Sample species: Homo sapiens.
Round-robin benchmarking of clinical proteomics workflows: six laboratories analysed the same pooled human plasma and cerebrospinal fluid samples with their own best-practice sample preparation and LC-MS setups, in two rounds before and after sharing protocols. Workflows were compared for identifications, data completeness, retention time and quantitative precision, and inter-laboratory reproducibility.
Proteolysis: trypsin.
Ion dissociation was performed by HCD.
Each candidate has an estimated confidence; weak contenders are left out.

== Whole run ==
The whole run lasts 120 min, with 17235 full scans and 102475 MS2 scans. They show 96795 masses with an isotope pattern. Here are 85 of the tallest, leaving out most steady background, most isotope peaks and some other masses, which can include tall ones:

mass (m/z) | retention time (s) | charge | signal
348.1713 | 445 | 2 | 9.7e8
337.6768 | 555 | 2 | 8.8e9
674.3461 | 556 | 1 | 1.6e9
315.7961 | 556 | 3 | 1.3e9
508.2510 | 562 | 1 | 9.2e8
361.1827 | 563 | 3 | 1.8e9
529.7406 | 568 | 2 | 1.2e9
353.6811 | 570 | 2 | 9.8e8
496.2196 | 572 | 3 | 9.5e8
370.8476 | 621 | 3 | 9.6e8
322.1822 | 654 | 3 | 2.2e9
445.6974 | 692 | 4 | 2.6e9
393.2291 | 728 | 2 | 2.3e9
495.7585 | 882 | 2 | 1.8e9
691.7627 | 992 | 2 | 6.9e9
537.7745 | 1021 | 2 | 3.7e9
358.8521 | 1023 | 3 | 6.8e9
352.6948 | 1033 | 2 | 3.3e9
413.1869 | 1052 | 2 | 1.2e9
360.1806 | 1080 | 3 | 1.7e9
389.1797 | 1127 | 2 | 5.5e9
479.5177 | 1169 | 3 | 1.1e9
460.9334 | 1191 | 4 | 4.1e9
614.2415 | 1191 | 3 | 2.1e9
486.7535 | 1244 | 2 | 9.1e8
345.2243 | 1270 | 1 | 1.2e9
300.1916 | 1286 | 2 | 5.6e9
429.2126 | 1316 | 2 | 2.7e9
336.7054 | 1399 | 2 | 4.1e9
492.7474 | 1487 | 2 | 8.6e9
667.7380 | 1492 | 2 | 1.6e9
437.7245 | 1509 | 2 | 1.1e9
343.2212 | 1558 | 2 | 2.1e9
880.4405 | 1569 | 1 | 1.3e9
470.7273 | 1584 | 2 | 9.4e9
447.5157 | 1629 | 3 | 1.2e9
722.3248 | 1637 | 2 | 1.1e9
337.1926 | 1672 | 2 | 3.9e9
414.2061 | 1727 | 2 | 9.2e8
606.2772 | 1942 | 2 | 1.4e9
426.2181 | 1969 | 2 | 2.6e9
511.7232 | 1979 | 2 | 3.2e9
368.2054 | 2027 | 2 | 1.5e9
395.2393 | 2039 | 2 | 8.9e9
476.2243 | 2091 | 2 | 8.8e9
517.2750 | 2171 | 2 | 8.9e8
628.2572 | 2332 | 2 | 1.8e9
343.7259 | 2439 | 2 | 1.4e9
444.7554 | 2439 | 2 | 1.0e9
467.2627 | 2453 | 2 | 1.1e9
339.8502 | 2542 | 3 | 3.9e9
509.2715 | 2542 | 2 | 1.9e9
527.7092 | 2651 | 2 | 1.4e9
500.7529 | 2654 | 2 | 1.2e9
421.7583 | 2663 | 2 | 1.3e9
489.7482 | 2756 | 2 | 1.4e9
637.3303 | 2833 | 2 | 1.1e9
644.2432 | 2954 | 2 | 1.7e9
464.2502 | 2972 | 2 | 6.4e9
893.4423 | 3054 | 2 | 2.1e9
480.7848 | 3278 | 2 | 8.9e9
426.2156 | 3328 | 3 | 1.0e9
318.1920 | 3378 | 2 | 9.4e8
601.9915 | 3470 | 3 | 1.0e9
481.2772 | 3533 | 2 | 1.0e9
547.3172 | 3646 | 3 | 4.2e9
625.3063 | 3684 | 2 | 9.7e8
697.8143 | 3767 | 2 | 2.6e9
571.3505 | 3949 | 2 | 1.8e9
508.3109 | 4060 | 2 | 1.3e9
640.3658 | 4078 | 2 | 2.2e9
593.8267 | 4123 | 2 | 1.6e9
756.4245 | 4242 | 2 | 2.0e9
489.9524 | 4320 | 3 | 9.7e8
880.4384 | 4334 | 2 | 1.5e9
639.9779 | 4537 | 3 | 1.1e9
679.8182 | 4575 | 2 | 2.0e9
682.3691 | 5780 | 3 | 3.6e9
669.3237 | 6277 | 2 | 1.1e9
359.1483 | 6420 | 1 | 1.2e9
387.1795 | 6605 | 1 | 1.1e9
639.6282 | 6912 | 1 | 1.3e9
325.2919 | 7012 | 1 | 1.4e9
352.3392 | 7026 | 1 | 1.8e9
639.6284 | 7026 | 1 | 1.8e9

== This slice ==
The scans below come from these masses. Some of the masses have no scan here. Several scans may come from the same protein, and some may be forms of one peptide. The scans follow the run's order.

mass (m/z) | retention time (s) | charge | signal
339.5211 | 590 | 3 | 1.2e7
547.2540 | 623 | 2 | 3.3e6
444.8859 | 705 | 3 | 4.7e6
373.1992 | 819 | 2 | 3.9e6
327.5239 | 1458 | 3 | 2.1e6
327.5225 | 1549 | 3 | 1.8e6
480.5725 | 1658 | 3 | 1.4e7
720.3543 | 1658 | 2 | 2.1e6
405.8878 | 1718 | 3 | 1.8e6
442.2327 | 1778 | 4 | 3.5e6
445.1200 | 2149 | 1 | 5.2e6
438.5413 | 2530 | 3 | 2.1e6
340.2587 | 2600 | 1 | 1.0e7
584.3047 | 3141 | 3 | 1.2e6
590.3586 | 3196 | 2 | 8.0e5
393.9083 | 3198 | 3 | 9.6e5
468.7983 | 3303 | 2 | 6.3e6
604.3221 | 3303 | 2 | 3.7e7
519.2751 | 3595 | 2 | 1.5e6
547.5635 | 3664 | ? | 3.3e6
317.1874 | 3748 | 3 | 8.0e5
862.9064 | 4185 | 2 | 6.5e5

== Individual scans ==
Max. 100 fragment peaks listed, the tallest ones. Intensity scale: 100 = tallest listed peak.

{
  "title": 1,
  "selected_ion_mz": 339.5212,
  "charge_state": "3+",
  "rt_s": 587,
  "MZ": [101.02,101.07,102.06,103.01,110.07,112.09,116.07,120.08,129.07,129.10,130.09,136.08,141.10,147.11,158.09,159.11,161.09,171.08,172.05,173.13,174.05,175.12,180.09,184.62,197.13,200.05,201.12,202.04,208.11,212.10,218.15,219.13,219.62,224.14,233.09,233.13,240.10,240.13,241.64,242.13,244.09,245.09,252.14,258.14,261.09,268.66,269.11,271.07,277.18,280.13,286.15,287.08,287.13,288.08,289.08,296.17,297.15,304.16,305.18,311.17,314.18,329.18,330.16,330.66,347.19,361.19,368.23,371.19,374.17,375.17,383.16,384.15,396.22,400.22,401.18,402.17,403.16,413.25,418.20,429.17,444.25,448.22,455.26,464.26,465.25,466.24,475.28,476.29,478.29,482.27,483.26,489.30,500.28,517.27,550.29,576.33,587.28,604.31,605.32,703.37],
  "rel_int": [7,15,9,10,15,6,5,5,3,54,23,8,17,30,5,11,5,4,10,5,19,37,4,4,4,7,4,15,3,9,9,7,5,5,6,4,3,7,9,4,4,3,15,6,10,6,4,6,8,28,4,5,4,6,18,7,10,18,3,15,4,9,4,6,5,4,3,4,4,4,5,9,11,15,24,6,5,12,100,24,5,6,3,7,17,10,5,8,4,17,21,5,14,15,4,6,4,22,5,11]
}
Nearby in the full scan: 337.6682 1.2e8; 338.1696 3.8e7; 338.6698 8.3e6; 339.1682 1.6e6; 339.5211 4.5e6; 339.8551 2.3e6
Interpretation: QK(cam)VSVNER (confidence 55%); else (cam)-QKVSVNER (confidence 20%)
The site of the modification is ambiguous.
Interpreted peaks for the first candidate: {"101.07": "a1", "102.06": "immonium E", "112.09": "immonium R-NH3", "158.09": "y1-NH3", "175.12": "y1", "241.64": "b4-H2O++", "242.13": "b4-NH3++", "286.15": "y2-H2O", "287.13": "y2-NH3", "296.17": "b2-H2O", "297.15": "b2-NH3", "304.16": "y2", "314.18": "b2", "396.22": "b3-NH3", "400.22": "int VSVN", "401.18": "y3-NH3", "413.25": "b3", "418.20": "y3", "482.27": "b4-H2O", "483.26": "b4-NH3", "500.28": "b4", "517.27": "y4", "587.28": "y5-NH3", "604.31": "y5", "703.37": "y6"}

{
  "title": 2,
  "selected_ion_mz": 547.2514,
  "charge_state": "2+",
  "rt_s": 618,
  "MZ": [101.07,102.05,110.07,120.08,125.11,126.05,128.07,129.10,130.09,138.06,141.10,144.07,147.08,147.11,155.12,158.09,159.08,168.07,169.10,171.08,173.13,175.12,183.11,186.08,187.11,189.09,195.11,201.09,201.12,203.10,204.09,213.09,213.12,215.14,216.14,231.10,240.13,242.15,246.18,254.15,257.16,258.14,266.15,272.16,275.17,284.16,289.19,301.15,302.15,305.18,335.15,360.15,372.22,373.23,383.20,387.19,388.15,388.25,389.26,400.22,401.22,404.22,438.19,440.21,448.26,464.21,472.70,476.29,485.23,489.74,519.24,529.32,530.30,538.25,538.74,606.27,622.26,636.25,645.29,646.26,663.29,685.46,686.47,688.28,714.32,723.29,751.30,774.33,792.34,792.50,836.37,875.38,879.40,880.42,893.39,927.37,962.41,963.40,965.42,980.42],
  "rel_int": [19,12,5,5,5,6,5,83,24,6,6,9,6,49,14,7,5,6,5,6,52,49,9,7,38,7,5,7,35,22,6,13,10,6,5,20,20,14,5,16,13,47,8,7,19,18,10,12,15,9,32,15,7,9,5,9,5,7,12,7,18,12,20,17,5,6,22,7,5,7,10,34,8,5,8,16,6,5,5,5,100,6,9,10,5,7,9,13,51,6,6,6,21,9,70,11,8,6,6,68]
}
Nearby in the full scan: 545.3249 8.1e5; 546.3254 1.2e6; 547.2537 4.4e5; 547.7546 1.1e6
Interpretation: LSTEGSDQEK (confidence 90%)
Interpreted peaks: {"101.07": "immonium Q", "102.05": "immonium E", "129.10": "y1-H2O", "130.09": "y1-NH3", "147.11": "y1", "171.08": "int ST-H2O", "173.13": "a2", "183.11": "b2-H2O", "189.09": "int ST", "201.12": "b2", "203.10": "int TE-CO", "213.09": "int TE-H2O", "231.10": "int TE", "258.14": "y2-H2O", "284.16": "b3-H2O", "387.19": "y3-NH3", "388.15": "int GSDQ", "404.22": "y3", "438.19": "y8-H2O++", "519.24": "y4", "538.25": "p-H2O++", "538.74": "p-NH3++", "606.27": "y5", "645.29": "y6-H2O", "646.26": "y6-NH3", "663.29": "y6", "774.33": "y7-H2O", "792.34": "y7", "875.38": "y8-H2O", "893.39": "y8", "962.41": "y9-H2O", "980.42": "y9"}

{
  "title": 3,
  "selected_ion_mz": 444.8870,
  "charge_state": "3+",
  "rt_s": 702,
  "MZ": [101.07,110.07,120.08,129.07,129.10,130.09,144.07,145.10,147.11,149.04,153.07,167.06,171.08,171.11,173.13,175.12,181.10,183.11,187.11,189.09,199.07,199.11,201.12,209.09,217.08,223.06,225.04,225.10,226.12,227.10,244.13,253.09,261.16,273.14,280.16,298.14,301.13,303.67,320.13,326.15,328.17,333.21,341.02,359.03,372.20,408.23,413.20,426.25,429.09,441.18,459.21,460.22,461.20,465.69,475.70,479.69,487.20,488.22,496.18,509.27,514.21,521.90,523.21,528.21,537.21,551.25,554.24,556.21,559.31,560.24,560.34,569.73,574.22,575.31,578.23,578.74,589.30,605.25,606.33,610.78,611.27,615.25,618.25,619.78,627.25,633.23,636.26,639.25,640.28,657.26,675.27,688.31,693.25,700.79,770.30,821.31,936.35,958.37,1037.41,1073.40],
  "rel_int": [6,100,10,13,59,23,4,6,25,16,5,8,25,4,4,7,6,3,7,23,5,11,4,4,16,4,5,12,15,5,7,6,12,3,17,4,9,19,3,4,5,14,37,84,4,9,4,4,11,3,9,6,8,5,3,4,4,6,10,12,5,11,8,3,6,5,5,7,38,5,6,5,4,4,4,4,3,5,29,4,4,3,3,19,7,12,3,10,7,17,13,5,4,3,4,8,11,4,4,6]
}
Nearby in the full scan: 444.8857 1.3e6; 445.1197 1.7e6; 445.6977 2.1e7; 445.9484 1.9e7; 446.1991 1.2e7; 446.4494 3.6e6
Interpretation: HYEGSTVPEK(cm)K (confidence 75%)
Interpreted peaks: {"110.07": "immonium H", "129.10": "y1-H2O", "130.09": "y1-NH3", "147.11": "y1", "273.14": "a2", "280.16": "y4++", "301.13": "b2", "333.21": "y2", "413.20": "int PEK(cm)", "487.20": "b4", "556.21": "b5-H2O", "559.31": "y4", "574.22": "b5", "589.30": "y10-H2O++", "657.26": "b6-H2O", "675.27": "b6"}

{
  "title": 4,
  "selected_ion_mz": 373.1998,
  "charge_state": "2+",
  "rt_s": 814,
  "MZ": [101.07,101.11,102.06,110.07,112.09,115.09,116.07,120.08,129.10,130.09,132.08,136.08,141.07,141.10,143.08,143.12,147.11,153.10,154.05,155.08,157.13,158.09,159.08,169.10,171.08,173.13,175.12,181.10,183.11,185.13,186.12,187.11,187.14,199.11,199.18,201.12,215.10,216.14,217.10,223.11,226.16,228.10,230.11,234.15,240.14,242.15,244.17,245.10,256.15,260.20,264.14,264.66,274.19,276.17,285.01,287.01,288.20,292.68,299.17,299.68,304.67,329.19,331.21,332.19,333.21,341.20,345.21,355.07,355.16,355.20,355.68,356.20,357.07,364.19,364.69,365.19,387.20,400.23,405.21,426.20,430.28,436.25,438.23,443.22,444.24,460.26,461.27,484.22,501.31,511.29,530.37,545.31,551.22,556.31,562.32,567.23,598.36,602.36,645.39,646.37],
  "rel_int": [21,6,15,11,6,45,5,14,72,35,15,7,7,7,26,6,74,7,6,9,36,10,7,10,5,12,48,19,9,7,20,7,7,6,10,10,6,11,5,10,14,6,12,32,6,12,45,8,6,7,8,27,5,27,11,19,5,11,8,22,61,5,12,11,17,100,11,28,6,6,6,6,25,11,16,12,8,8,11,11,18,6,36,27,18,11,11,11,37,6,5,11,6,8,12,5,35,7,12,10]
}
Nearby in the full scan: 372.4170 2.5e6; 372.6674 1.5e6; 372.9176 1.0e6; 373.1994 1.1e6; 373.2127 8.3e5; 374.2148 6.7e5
Interpretation: M(ox)PGVTPK (confidence 98%)
Interpreted peaks: {"101.11": "immonium K", "129.10": "y1-H2O", "130.09": "y1-NH3", "147.11": "y1", "181.10": "b2-CH4SO", "217.10": "a2", "226.16": "y2-H2O", "242.15": "y5-H2O++", "244.17": "y2", "245.10": "b2", "299.68": "y6++", "341.20": "p-CH4SO++", "345.21": "y3", "364.19": "p-H2O++", "438.23": "b5-CH4SO", "484.22": "b5-H2O", "598.36": "y6"}

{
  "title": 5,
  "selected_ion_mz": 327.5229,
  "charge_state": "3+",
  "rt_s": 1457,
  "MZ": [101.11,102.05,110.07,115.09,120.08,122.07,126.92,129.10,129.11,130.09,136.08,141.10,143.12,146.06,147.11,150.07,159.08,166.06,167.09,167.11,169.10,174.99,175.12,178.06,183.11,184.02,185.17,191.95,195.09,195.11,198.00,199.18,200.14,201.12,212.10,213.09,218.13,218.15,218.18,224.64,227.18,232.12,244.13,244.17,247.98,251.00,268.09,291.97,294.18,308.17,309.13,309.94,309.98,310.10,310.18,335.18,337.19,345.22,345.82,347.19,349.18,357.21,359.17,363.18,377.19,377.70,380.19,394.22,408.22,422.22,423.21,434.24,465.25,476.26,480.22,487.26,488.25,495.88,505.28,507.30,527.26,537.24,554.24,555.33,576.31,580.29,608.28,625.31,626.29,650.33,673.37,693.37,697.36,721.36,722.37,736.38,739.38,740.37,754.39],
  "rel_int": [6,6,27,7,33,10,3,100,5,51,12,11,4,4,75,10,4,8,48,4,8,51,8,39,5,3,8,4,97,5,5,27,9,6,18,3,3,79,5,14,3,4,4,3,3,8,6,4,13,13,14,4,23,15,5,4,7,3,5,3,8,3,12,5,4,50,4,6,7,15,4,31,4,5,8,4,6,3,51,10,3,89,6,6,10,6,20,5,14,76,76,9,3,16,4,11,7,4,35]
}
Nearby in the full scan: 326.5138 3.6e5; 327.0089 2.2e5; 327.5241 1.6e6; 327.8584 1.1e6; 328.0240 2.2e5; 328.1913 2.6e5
Interpretation: ILGGH(cam)LDAK (confidence 65%); else ILGGHLD(cam)AK (confidence 10%)
The site of the modification is ambiguous.
Interpreted peaks for the first candidate: {"101.11": "immonium K", "110.07": "immonium H", "129.10": "y1-H2O", "130.09": "y1-NH3", "147.11": "y1", "167.09": "y3++", "199.18": "a2", "200.14": "y2-H2O", "201.12": "y2-NH3", "218.15": "y2", "227.18": "b2", "309.13": "int GGH(cam)", "349.18": "y6++", "377.70": "y7++", "422.22": "int LGGH(cam)", "434.24": "y8++", "480.22": "int GH(cam)LD", "697.36": "y6", "736.38": "y7-H2O", "754.39": "y7"}

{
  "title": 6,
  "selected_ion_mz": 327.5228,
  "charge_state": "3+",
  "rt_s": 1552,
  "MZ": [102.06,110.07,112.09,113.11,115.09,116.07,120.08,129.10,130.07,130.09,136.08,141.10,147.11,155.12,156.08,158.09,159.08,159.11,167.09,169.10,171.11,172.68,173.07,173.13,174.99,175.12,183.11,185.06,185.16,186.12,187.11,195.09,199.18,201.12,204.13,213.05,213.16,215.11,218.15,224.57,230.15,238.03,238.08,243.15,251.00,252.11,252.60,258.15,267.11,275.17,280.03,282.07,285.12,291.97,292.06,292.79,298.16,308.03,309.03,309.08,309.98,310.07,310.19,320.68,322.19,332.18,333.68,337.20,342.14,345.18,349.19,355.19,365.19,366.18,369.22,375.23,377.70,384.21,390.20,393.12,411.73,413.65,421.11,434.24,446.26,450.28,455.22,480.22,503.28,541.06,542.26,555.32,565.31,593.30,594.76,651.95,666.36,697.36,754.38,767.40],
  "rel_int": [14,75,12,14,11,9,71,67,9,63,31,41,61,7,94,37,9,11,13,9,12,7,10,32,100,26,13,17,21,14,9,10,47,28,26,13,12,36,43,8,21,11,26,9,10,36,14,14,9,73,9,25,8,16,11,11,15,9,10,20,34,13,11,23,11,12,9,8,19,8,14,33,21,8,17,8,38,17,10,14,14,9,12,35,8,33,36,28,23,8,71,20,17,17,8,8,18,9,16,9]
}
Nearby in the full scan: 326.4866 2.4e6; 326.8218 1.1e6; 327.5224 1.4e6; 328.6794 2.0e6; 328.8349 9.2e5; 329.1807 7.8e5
Interpretation: ILGGHLD(cam)AK (confidence 50%); else ILGGH(cam)LDAK (confidence 15%); else ILGGHLDAK(cam) (confidence 5%)
The site of the modification is ambiguous.
Interpreted peaks for the first candidate: {"110.07": "immonium H", "129.10": "y1-H2O", "130.09": "y1-NH3", "147.11": "y1", "199.18": "a2", "201.12": "y2-NH3", "218.15": "y2", "252.11": "int GGH", "320.68": "y5++", "349.19": "y6++", "365.19": "int LGGH", "377.70": "y7++", "390.20": "y3", "434.24": "y8++", "480.22": "int GHLD(cam)", "503.28": "y4", "697.36": "y6", "754.38": "y7"}

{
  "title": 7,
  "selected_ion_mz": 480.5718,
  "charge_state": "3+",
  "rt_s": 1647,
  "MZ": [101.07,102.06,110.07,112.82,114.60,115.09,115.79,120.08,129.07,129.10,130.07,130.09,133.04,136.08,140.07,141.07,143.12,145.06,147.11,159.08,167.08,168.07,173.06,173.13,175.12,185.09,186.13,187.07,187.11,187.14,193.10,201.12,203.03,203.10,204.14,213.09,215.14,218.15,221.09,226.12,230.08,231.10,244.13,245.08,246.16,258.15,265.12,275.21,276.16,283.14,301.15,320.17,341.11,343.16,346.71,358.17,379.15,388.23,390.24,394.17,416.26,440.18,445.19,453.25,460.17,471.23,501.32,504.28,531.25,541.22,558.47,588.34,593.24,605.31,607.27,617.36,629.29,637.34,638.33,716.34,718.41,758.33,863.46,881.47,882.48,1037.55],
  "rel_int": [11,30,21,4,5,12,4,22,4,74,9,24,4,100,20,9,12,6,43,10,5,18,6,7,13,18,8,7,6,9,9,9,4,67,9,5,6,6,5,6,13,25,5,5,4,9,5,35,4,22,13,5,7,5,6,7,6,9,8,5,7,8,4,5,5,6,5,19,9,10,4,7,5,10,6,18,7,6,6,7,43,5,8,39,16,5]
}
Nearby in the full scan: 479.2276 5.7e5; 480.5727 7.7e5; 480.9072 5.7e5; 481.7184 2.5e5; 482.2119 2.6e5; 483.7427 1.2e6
Interpretation: TEGDGVYTLNDKK (confidence 99%)
Interpreted peaks: {"102.06": "immonium E", "129.10": "y1-H2O", "130.09": "y1-NH3", "136.08": "immonium Y", "145.06": "int GD-CO", "147.11": "y1", "159.08": "int EG-CO", "173.06": "int GD", "187.07": "int EG", "187.11": "y3-NH3++", "187.14": "int TL-CO", "203.10": "a2", "213.09": "b2-H2O", "215.14": "int TL", "230.08": "int ND", "231.10": "b2", "244.13": "y4-NH3++", "265.12": "int YT", "275.21": "y2", "343.16": "int LND", "358.17": "int NDK", "390.24": "y3", "460.17": "b5", "504.28": "y4", "541.22": "b6-H2O", "605.31": "y11++", "617.36": "y5", "718.41": "y6", "863.46": "y7-H2O", "881.47": "y7", "1037.55": "y9"}

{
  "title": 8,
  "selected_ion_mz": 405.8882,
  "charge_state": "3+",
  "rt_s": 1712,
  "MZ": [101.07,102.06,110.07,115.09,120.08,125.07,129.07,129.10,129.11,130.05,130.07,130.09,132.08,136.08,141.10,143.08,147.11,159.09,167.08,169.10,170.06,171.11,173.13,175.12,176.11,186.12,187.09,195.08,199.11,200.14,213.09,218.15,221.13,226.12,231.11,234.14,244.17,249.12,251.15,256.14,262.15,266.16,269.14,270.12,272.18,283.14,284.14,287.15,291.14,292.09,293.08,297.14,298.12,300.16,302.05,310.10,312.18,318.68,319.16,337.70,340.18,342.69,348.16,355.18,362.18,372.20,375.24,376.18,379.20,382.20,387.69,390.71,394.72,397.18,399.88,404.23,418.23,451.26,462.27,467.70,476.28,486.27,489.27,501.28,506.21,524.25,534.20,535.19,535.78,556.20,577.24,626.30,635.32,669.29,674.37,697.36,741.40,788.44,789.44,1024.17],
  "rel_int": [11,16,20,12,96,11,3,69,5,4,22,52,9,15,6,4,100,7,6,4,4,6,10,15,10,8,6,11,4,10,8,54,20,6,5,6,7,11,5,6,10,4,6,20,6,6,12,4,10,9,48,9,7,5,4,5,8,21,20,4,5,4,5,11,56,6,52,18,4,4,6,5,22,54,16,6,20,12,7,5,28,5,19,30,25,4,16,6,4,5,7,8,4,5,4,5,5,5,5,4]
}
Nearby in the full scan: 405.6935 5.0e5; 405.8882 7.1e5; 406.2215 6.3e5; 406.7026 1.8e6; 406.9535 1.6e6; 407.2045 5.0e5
Interpretation: QWINK(cam)AVGDK (confidence 75%)
Interpreted peaks: {"101.07": "a1", "129.10": "y1-H2O", "130.09": "y1-NH3", "147.11": "y1", "159.09": "immonium W", "287.15": "a2", "297.14": "b2-H2O", "298.12": "b2-NH3", "319.16": "y3", "337.70": "y6++", "390.71": "b6-H2O++", "394.72": "y7++", "399.88": "p-H2O+++", "418.23": "y4", "451.26": "y8++", "489.27": "y5", "535.78": "y9-NH3++", "788.44": "y7"}

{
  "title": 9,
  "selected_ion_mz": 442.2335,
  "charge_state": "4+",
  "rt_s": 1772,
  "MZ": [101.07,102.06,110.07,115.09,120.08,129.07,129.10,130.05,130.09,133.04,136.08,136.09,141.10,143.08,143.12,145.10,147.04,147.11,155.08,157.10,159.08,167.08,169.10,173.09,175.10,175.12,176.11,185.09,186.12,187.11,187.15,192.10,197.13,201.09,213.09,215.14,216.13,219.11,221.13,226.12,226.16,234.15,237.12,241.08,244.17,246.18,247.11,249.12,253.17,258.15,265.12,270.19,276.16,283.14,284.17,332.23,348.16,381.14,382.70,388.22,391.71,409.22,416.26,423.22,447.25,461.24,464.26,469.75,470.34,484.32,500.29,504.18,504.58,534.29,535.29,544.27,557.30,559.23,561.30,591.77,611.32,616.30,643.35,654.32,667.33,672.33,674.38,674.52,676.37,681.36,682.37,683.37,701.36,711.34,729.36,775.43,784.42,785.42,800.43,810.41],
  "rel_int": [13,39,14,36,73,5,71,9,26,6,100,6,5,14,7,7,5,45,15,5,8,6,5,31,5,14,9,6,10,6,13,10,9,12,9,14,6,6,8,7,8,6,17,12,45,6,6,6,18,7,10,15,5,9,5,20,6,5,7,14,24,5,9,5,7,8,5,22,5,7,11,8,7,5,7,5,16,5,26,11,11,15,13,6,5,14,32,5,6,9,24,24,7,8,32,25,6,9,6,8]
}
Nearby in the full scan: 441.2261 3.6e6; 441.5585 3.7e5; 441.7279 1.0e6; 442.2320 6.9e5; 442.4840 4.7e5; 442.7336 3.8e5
Interpretation: LRTEGDGVYTLNDK(cam)K (confidence 75%)
Interpreted peaks: {"102.06": "immonium E", "129.10": "y1-H2O", "130.09": "y1-NH3", "136.08": "immonium Y", "147.11": "y1", "186.12": "b3++", "253.17": "b2-NH3", "270.19": "b2", "332.23": "y2", "388.22": "y6++", "447.25": "y3", "461.24": "y7-NH3++", "469.75": "y7++", "500.29": "b4", "544.27": "y4-NH3", "557.30": "b5", "561.30": "y4", "654.32": "b6-H2O", "672.33": "b6", "674.38": "y5", "701.36": "a7", "711.34": "b7-H2O", "729.36": "b7", "775.43": "y6", "810.41": "b14++"}

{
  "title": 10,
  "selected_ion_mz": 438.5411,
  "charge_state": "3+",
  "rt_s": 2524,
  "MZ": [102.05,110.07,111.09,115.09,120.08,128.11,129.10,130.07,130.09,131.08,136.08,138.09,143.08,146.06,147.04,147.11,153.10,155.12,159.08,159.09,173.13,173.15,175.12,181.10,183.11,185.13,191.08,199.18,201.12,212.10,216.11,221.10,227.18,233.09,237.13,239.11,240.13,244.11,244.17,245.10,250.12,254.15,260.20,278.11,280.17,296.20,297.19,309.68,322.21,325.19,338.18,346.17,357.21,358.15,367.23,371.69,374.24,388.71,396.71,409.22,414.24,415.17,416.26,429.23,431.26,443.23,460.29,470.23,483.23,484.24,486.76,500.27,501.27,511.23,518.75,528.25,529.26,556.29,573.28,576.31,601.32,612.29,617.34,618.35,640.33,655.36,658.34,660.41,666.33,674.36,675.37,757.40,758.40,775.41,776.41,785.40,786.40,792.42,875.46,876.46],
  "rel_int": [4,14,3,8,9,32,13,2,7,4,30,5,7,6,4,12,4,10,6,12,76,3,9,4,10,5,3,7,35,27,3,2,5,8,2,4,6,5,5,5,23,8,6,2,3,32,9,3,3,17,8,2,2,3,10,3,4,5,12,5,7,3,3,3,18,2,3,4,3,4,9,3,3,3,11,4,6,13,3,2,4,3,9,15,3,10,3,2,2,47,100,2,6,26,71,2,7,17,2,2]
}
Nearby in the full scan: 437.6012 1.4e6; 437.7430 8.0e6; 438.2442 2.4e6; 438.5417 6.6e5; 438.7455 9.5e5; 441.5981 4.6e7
Interpretation: NYPM(ox)HVFAYR (confidence 99%)
Interpreted peaks: {"110.07": "immonium H", "120.08": "immonium F", "136.08": "immonium Y", "175.12": "y1", "250.12": "a2", "278.11": "b2", "338.18": "y2", "346.17": "y8+++", "396.71": "y6++", "409.22": "y3", "470.23": "y7++", "486.76": "y8-CH4SO++", "518.75": "y8++", "556.29": "y4", "655.36": "y5", "792.42": "y6", "875.46": "y7-CH4SO"}

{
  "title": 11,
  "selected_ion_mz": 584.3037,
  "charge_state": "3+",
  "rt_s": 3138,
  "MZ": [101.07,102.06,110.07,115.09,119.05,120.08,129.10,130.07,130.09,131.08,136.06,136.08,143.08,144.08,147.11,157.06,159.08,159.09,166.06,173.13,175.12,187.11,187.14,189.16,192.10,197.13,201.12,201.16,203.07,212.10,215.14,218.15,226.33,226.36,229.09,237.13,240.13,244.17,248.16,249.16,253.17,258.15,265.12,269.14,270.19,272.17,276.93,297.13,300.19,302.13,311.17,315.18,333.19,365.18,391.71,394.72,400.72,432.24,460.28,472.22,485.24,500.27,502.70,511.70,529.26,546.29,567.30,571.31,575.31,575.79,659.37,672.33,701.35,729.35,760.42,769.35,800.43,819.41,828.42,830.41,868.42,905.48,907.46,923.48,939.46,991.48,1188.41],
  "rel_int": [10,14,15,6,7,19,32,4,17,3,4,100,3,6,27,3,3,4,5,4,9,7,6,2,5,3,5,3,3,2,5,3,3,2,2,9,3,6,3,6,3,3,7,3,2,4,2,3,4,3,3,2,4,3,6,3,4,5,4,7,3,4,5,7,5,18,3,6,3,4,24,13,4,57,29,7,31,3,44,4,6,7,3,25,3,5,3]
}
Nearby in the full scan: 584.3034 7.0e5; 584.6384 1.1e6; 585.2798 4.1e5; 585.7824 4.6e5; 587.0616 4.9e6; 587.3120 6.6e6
Interpretation: LRTEGDGVYTLNDK(ac)K (confidence 90%)
Interpreted peaks: {"102.06": "immonium E", "129.10": "y1-H2O", "130.09": "y1-NH3", "136.08": "immonium Y", "147.11": "y1", "187.14": "int TL-CO", "197.13": "int TL-H2O", "215.14": "int TL", "253.17": "b2-NH3", "265.12": "int YT", "270.19": "b2", "300.19": "y2-NH3", "365.18": "b7++", "432.24": "y3", "529.26": "y4-NH3", "546.29": "y4", "659.37": "y5", "672.33": "b6", "729.35": "b7", "760.42": "y6", "800.43": "a8", "819.41": "y14++", "828.42": "b8", "905.48": "y7-H2O", "923.48": "y7", "991.48": "b9"}

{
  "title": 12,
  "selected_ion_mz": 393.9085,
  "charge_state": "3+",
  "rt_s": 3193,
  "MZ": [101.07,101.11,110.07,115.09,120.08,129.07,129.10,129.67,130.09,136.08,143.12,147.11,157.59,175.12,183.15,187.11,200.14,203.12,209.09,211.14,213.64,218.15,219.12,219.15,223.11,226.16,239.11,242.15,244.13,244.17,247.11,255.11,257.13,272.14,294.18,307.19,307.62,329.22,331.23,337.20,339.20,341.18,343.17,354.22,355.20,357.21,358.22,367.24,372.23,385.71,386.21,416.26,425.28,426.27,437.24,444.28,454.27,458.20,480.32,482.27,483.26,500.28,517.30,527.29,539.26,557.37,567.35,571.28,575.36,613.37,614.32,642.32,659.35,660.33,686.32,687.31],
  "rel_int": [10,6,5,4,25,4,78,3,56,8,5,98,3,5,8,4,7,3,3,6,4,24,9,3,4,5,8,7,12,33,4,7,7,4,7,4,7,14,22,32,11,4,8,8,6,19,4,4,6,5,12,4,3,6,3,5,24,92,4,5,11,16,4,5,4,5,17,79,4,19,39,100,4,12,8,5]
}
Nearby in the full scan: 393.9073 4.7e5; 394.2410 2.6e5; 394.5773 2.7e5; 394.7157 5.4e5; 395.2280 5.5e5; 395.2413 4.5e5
Interpretation: DKIPLLQQPK (confidence 99%)
Interpreted peaks: {"101.07": "immonium Q", "101.11": "immonium K", "129.10": "y1-H2O", "130.09": "y1-NH3", "147.11": "y1", "226.16": "y2-H2O", "244.13": "b2", "244.17": "y2", "307.19": "y5++", "329.22": "a3", "339.20": "b3-H2O", "354.22": "y3-H2O", "355.20": "y3-NH3", "372.23": "y3", "426.27": "a4", "437.24": "b4-NH3", "454.27": "b4", "482.27": "y4-H2O", "483.26": "y4-NH3", "500.28": "y4", "517.30": "b9++", "567.35": "b5", "613.37": "y5"}

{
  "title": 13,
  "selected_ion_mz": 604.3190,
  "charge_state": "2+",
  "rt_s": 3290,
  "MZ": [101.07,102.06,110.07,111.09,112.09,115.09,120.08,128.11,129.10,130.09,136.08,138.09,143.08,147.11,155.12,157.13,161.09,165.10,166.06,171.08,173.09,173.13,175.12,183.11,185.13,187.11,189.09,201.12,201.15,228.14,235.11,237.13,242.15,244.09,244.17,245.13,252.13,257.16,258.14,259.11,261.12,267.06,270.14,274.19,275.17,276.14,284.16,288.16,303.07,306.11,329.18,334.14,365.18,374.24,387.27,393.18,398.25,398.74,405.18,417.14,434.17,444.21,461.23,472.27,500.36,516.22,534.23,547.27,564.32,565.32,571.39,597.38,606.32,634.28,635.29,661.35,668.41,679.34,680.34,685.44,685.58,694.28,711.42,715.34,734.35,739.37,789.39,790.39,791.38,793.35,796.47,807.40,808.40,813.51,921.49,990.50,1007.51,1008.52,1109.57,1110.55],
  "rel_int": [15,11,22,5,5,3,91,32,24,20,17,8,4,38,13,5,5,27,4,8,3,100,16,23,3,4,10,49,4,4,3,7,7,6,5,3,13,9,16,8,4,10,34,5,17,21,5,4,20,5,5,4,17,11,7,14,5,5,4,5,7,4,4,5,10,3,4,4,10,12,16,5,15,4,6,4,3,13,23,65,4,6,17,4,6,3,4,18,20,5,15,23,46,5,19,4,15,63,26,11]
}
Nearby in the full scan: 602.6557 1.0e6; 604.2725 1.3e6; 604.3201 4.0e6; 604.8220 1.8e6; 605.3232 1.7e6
Interpretation: VTSIQDW(kyn)VQK (confidence 90%)
Interpreted peaks: {"101.07": "immonium Q", "129.10": "y1-H2O", "130.09": "y1-NH3", "147.11": "y1", "173.13": "a2", "183.11": "b2-H2O", "201.12": "b2", "257.16": "y2-H2O", "258.14": "y2-NH3", "270.14": "b3-H2O", "275.17": "y2", "288.16": "b3", "329.18": "int SIQ", "374.24": "y3", "405.18": "int DW(kyn)V", "434.17": "int QDW(kyn)", "444.21": "int SIQD", "564.32": "y4", "679.34": "y5", "789.39": "y6-H2O", "807.40": "y6", "1007.51": "y8"}

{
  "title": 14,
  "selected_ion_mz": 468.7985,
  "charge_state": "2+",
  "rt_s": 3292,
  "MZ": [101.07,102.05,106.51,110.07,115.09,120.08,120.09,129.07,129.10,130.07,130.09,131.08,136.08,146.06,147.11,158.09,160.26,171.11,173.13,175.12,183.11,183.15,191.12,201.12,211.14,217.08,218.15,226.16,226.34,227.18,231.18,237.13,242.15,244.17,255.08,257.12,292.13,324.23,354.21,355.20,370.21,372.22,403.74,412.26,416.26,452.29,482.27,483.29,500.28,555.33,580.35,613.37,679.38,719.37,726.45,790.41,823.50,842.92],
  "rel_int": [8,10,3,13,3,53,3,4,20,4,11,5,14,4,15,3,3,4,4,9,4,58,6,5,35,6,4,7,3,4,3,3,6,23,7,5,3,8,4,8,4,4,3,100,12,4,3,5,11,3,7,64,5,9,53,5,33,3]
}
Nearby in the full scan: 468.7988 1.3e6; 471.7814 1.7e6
Compared with scan 12, the neutral mass is about 243.12 Da lighter. Recurring here: that scan's y1, y2, y3, y4 and y5. Shifted by that mass: scan 12's b4 to 211.14 (b2 here), b5 to 324.23 (b3 here).
Interpretation: IPLLQQPK (confidence 99%)
Interpreted peaks: {"101.07": "immonium Q", "129.10": "y1-H2O", "130.09": "y1-NH3", "147.11": "y1", "183.15": "a2", "211.14": "b2", "226.16": "y2-H2O", "227.18": "int LL", "242.15": "int LQ", "244.17": "y2", "257.12": "int QQ", "324.23": "b3", "354.21": "y3-H2O", "355.20": "y3-NH3", "370.21": "int LQQ", "372.22": "y3", "403.74": "y7-NH3++", "412.26": "y7++", "452.29": "int PLLQ", "482.27": "y4-H2O", "500.28": "y4", "580.35": "int PLLQQ", "613.37": "y5", "726.45": "y6", "823.50": "y7"}

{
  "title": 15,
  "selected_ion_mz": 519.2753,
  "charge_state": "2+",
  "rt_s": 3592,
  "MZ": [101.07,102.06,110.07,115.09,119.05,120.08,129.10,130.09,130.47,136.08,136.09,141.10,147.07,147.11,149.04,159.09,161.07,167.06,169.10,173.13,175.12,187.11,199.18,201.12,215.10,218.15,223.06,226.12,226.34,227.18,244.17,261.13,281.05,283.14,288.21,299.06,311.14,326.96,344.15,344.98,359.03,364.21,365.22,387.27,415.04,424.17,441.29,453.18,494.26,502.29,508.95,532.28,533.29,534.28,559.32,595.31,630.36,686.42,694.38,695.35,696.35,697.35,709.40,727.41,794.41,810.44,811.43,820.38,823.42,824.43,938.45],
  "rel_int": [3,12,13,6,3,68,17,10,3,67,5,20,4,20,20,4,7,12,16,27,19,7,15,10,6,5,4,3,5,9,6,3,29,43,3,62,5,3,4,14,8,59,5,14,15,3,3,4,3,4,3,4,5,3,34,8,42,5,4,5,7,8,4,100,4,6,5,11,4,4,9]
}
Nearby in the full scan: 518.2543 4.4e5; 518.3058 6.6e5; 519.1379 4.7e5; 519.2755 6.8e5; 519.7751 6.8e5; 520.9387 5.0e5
Interpretation: FYPAGDVLR (confidence 99%)
Interpreted peaks: {"120.08": "immonium F", "136.08": "immonium Y", "141.10": "int PA-CO", "169.10": "int PA", "175.12": "y1", "187.11": "int DV-CO", "215.10": "int DV", "226.12": "int PAG", "283.14": "a2", "288.21": "y2", "311.14": "b2", "364.21": "y7++", "387.27": "y3", "502.29": "y4", "559.32": "y5", "630.36": "y6", "709.40": "y7-H2O", "727.41": "y7"}

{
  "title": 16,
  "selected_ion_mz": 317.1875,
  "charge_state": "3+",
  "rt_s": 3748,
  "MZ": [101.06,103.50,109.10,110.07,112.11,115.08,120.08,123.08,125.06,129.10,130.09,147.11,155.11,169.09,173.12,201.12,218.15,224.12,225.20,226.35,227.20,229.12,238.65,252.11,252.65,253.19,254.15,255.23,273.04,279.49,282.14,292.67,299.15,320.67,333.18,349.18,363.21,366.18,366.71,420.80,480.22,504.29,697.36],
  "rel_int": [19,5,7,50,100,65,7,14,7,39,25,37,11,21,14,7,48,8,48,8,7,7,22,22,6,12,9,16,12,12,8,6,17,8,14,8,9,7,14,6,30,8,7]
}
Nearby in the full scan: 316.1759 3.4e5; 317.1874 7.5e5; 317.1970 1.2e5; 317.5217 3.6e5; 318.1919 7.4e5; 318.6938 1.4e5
Interpretation: (+26)-ILGGHLDAK (confidence 85%)
Interpreted peaks: {"110.07": "immonium H", "112.11": "a1", "129.10": "y1-H2O", "130.09": "y1-NH3", "147.11": "y1", "201.12": "y2-NH3", "218.15": "y2", "225.20": "a2", "229.12": "int LD", "252.11": "int GGH", "252.65": "b5++", "253.19": "b2", "320.67": "y6++", "333.18": "y3", "366.18": "int HLD", "366.71": "b7++", "504.29": "b5", "697.36": "y7"}

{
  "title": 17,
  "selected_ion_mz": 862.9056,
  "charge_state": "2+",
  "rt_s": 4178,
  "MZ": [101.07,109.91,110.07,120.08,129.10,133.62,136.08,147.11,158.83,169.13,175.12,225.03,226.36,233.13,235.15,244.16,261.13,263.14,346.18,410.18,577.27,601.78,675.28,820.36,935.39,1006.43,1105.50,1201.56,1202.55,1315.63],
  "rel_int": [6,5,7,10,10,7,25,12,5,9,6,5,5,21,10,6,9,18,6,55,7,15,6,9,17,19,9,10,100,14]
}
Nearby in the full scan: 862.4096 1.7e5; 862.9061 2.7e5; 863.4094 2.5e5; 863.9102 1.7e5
Interpretation: YVM(ox)LPVADQDQ(deam)C(cam)IR (confidence 85%); else YVM(ox)LPVADQ(deam)DQC(cam)IR (confidence 10%)
The site of the modification is ambiguous.
Interpreted peaks for the first candidate: {"101.07": "immonium Q", "136.08": "immonium Y", "175.12": "y1", "233.13": "int M(ox)L-CO", "235.15": "a2", "261.13": "int M(ox)L", "263.14": "b2", "346.18": "b3-CH4SO", "410.18": "b3", "577.27": "y4", "601.78": "y10++", "675.28": "y5-NH3", "820.36": "y6", "935.39": "y7", "1006.43": "y8", "1105.50": "y9", "1202.55": "y10", "1315.63": "y11"}

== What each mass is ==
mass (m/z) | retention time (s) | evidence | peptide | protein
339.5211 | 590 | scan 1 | QK(cam)VSVNER (uncertain) | HP, if the peptide is right
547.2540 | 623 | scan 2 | LSTEGSDQEK | PAM
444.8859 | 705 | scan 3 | HYEGSTVPEK(cm)K (uncertain) | HP, if the peptide is right
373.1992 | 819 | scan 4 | M(ox)PGVTPK | PAM
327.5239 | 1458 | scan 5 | ILGGH(cam)LDAK (uncertain) | HP (or a close relative), if the peptide is right
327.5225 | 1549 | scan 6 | ILGGHLD(cam)AK (only a guess) | HP (or a close relative), if the peptide is right
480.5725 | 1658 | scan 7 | TEGDGVYTLNDKK | HP (or a close relative)
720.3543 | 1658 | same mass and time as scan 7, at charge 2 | TEGDGVYTLNDKK | HP (or a close relative)
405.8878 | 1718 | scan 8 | QWINK(cam)AVGDK (uncertain) | HP (or a close relative), if the peptide is right
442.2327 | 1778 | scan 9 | LRTEGDGVYTLNDK(cam)K (uncertain) | HP (or a close relative), if the peptide is right
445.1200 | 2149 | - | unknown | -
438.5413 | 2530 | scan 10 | NYPM(ox)HVFAYR | PAM
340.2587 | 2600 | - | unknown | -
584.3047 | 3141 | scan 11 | LRTEGDGVYTLNDK(ac)K | HP (or a close relative)
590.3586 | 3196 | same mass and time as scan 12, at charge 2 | DKIPLLQQPK | PAM
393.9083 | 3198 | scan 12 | DKIPLLQQPK | PAM
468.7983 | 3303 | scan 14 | IPLLQQPK | PAM
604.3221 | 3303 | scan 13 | VTSIQDW(kyn)VQK | HP
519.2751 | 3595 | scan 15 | FYPAGDVLR | FCGBP
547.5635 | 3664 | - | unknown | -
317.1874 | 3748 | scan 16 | (+26)-ILGGHLDAK | HP (or a close relative)
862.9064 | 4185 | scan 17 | YVM(ox)LPVADQDQ(deam)C(cam)IR (site uncertain) | HP

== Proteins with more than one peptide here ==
- Scans 2, 4, 10, 12 and 14: 5 peptides of Peptidyl-glycine alpha-amidating monooxygenase (PAM, P19021). These scans cover residues 63-69, 226-235, 369-378 and 941-950 of its 973 residues.
- Scans 7, 11, 13, 16 and 17: 5 peptides of Haptoglobin (HP, P00738). These scans cover residues 58-72, 162-170, 298-311 and 392-401 of its 406 residues. 3 of the peptides could also come from a close relative. Scans 1, 3, 5, 6, 8 and 9 may belong here too.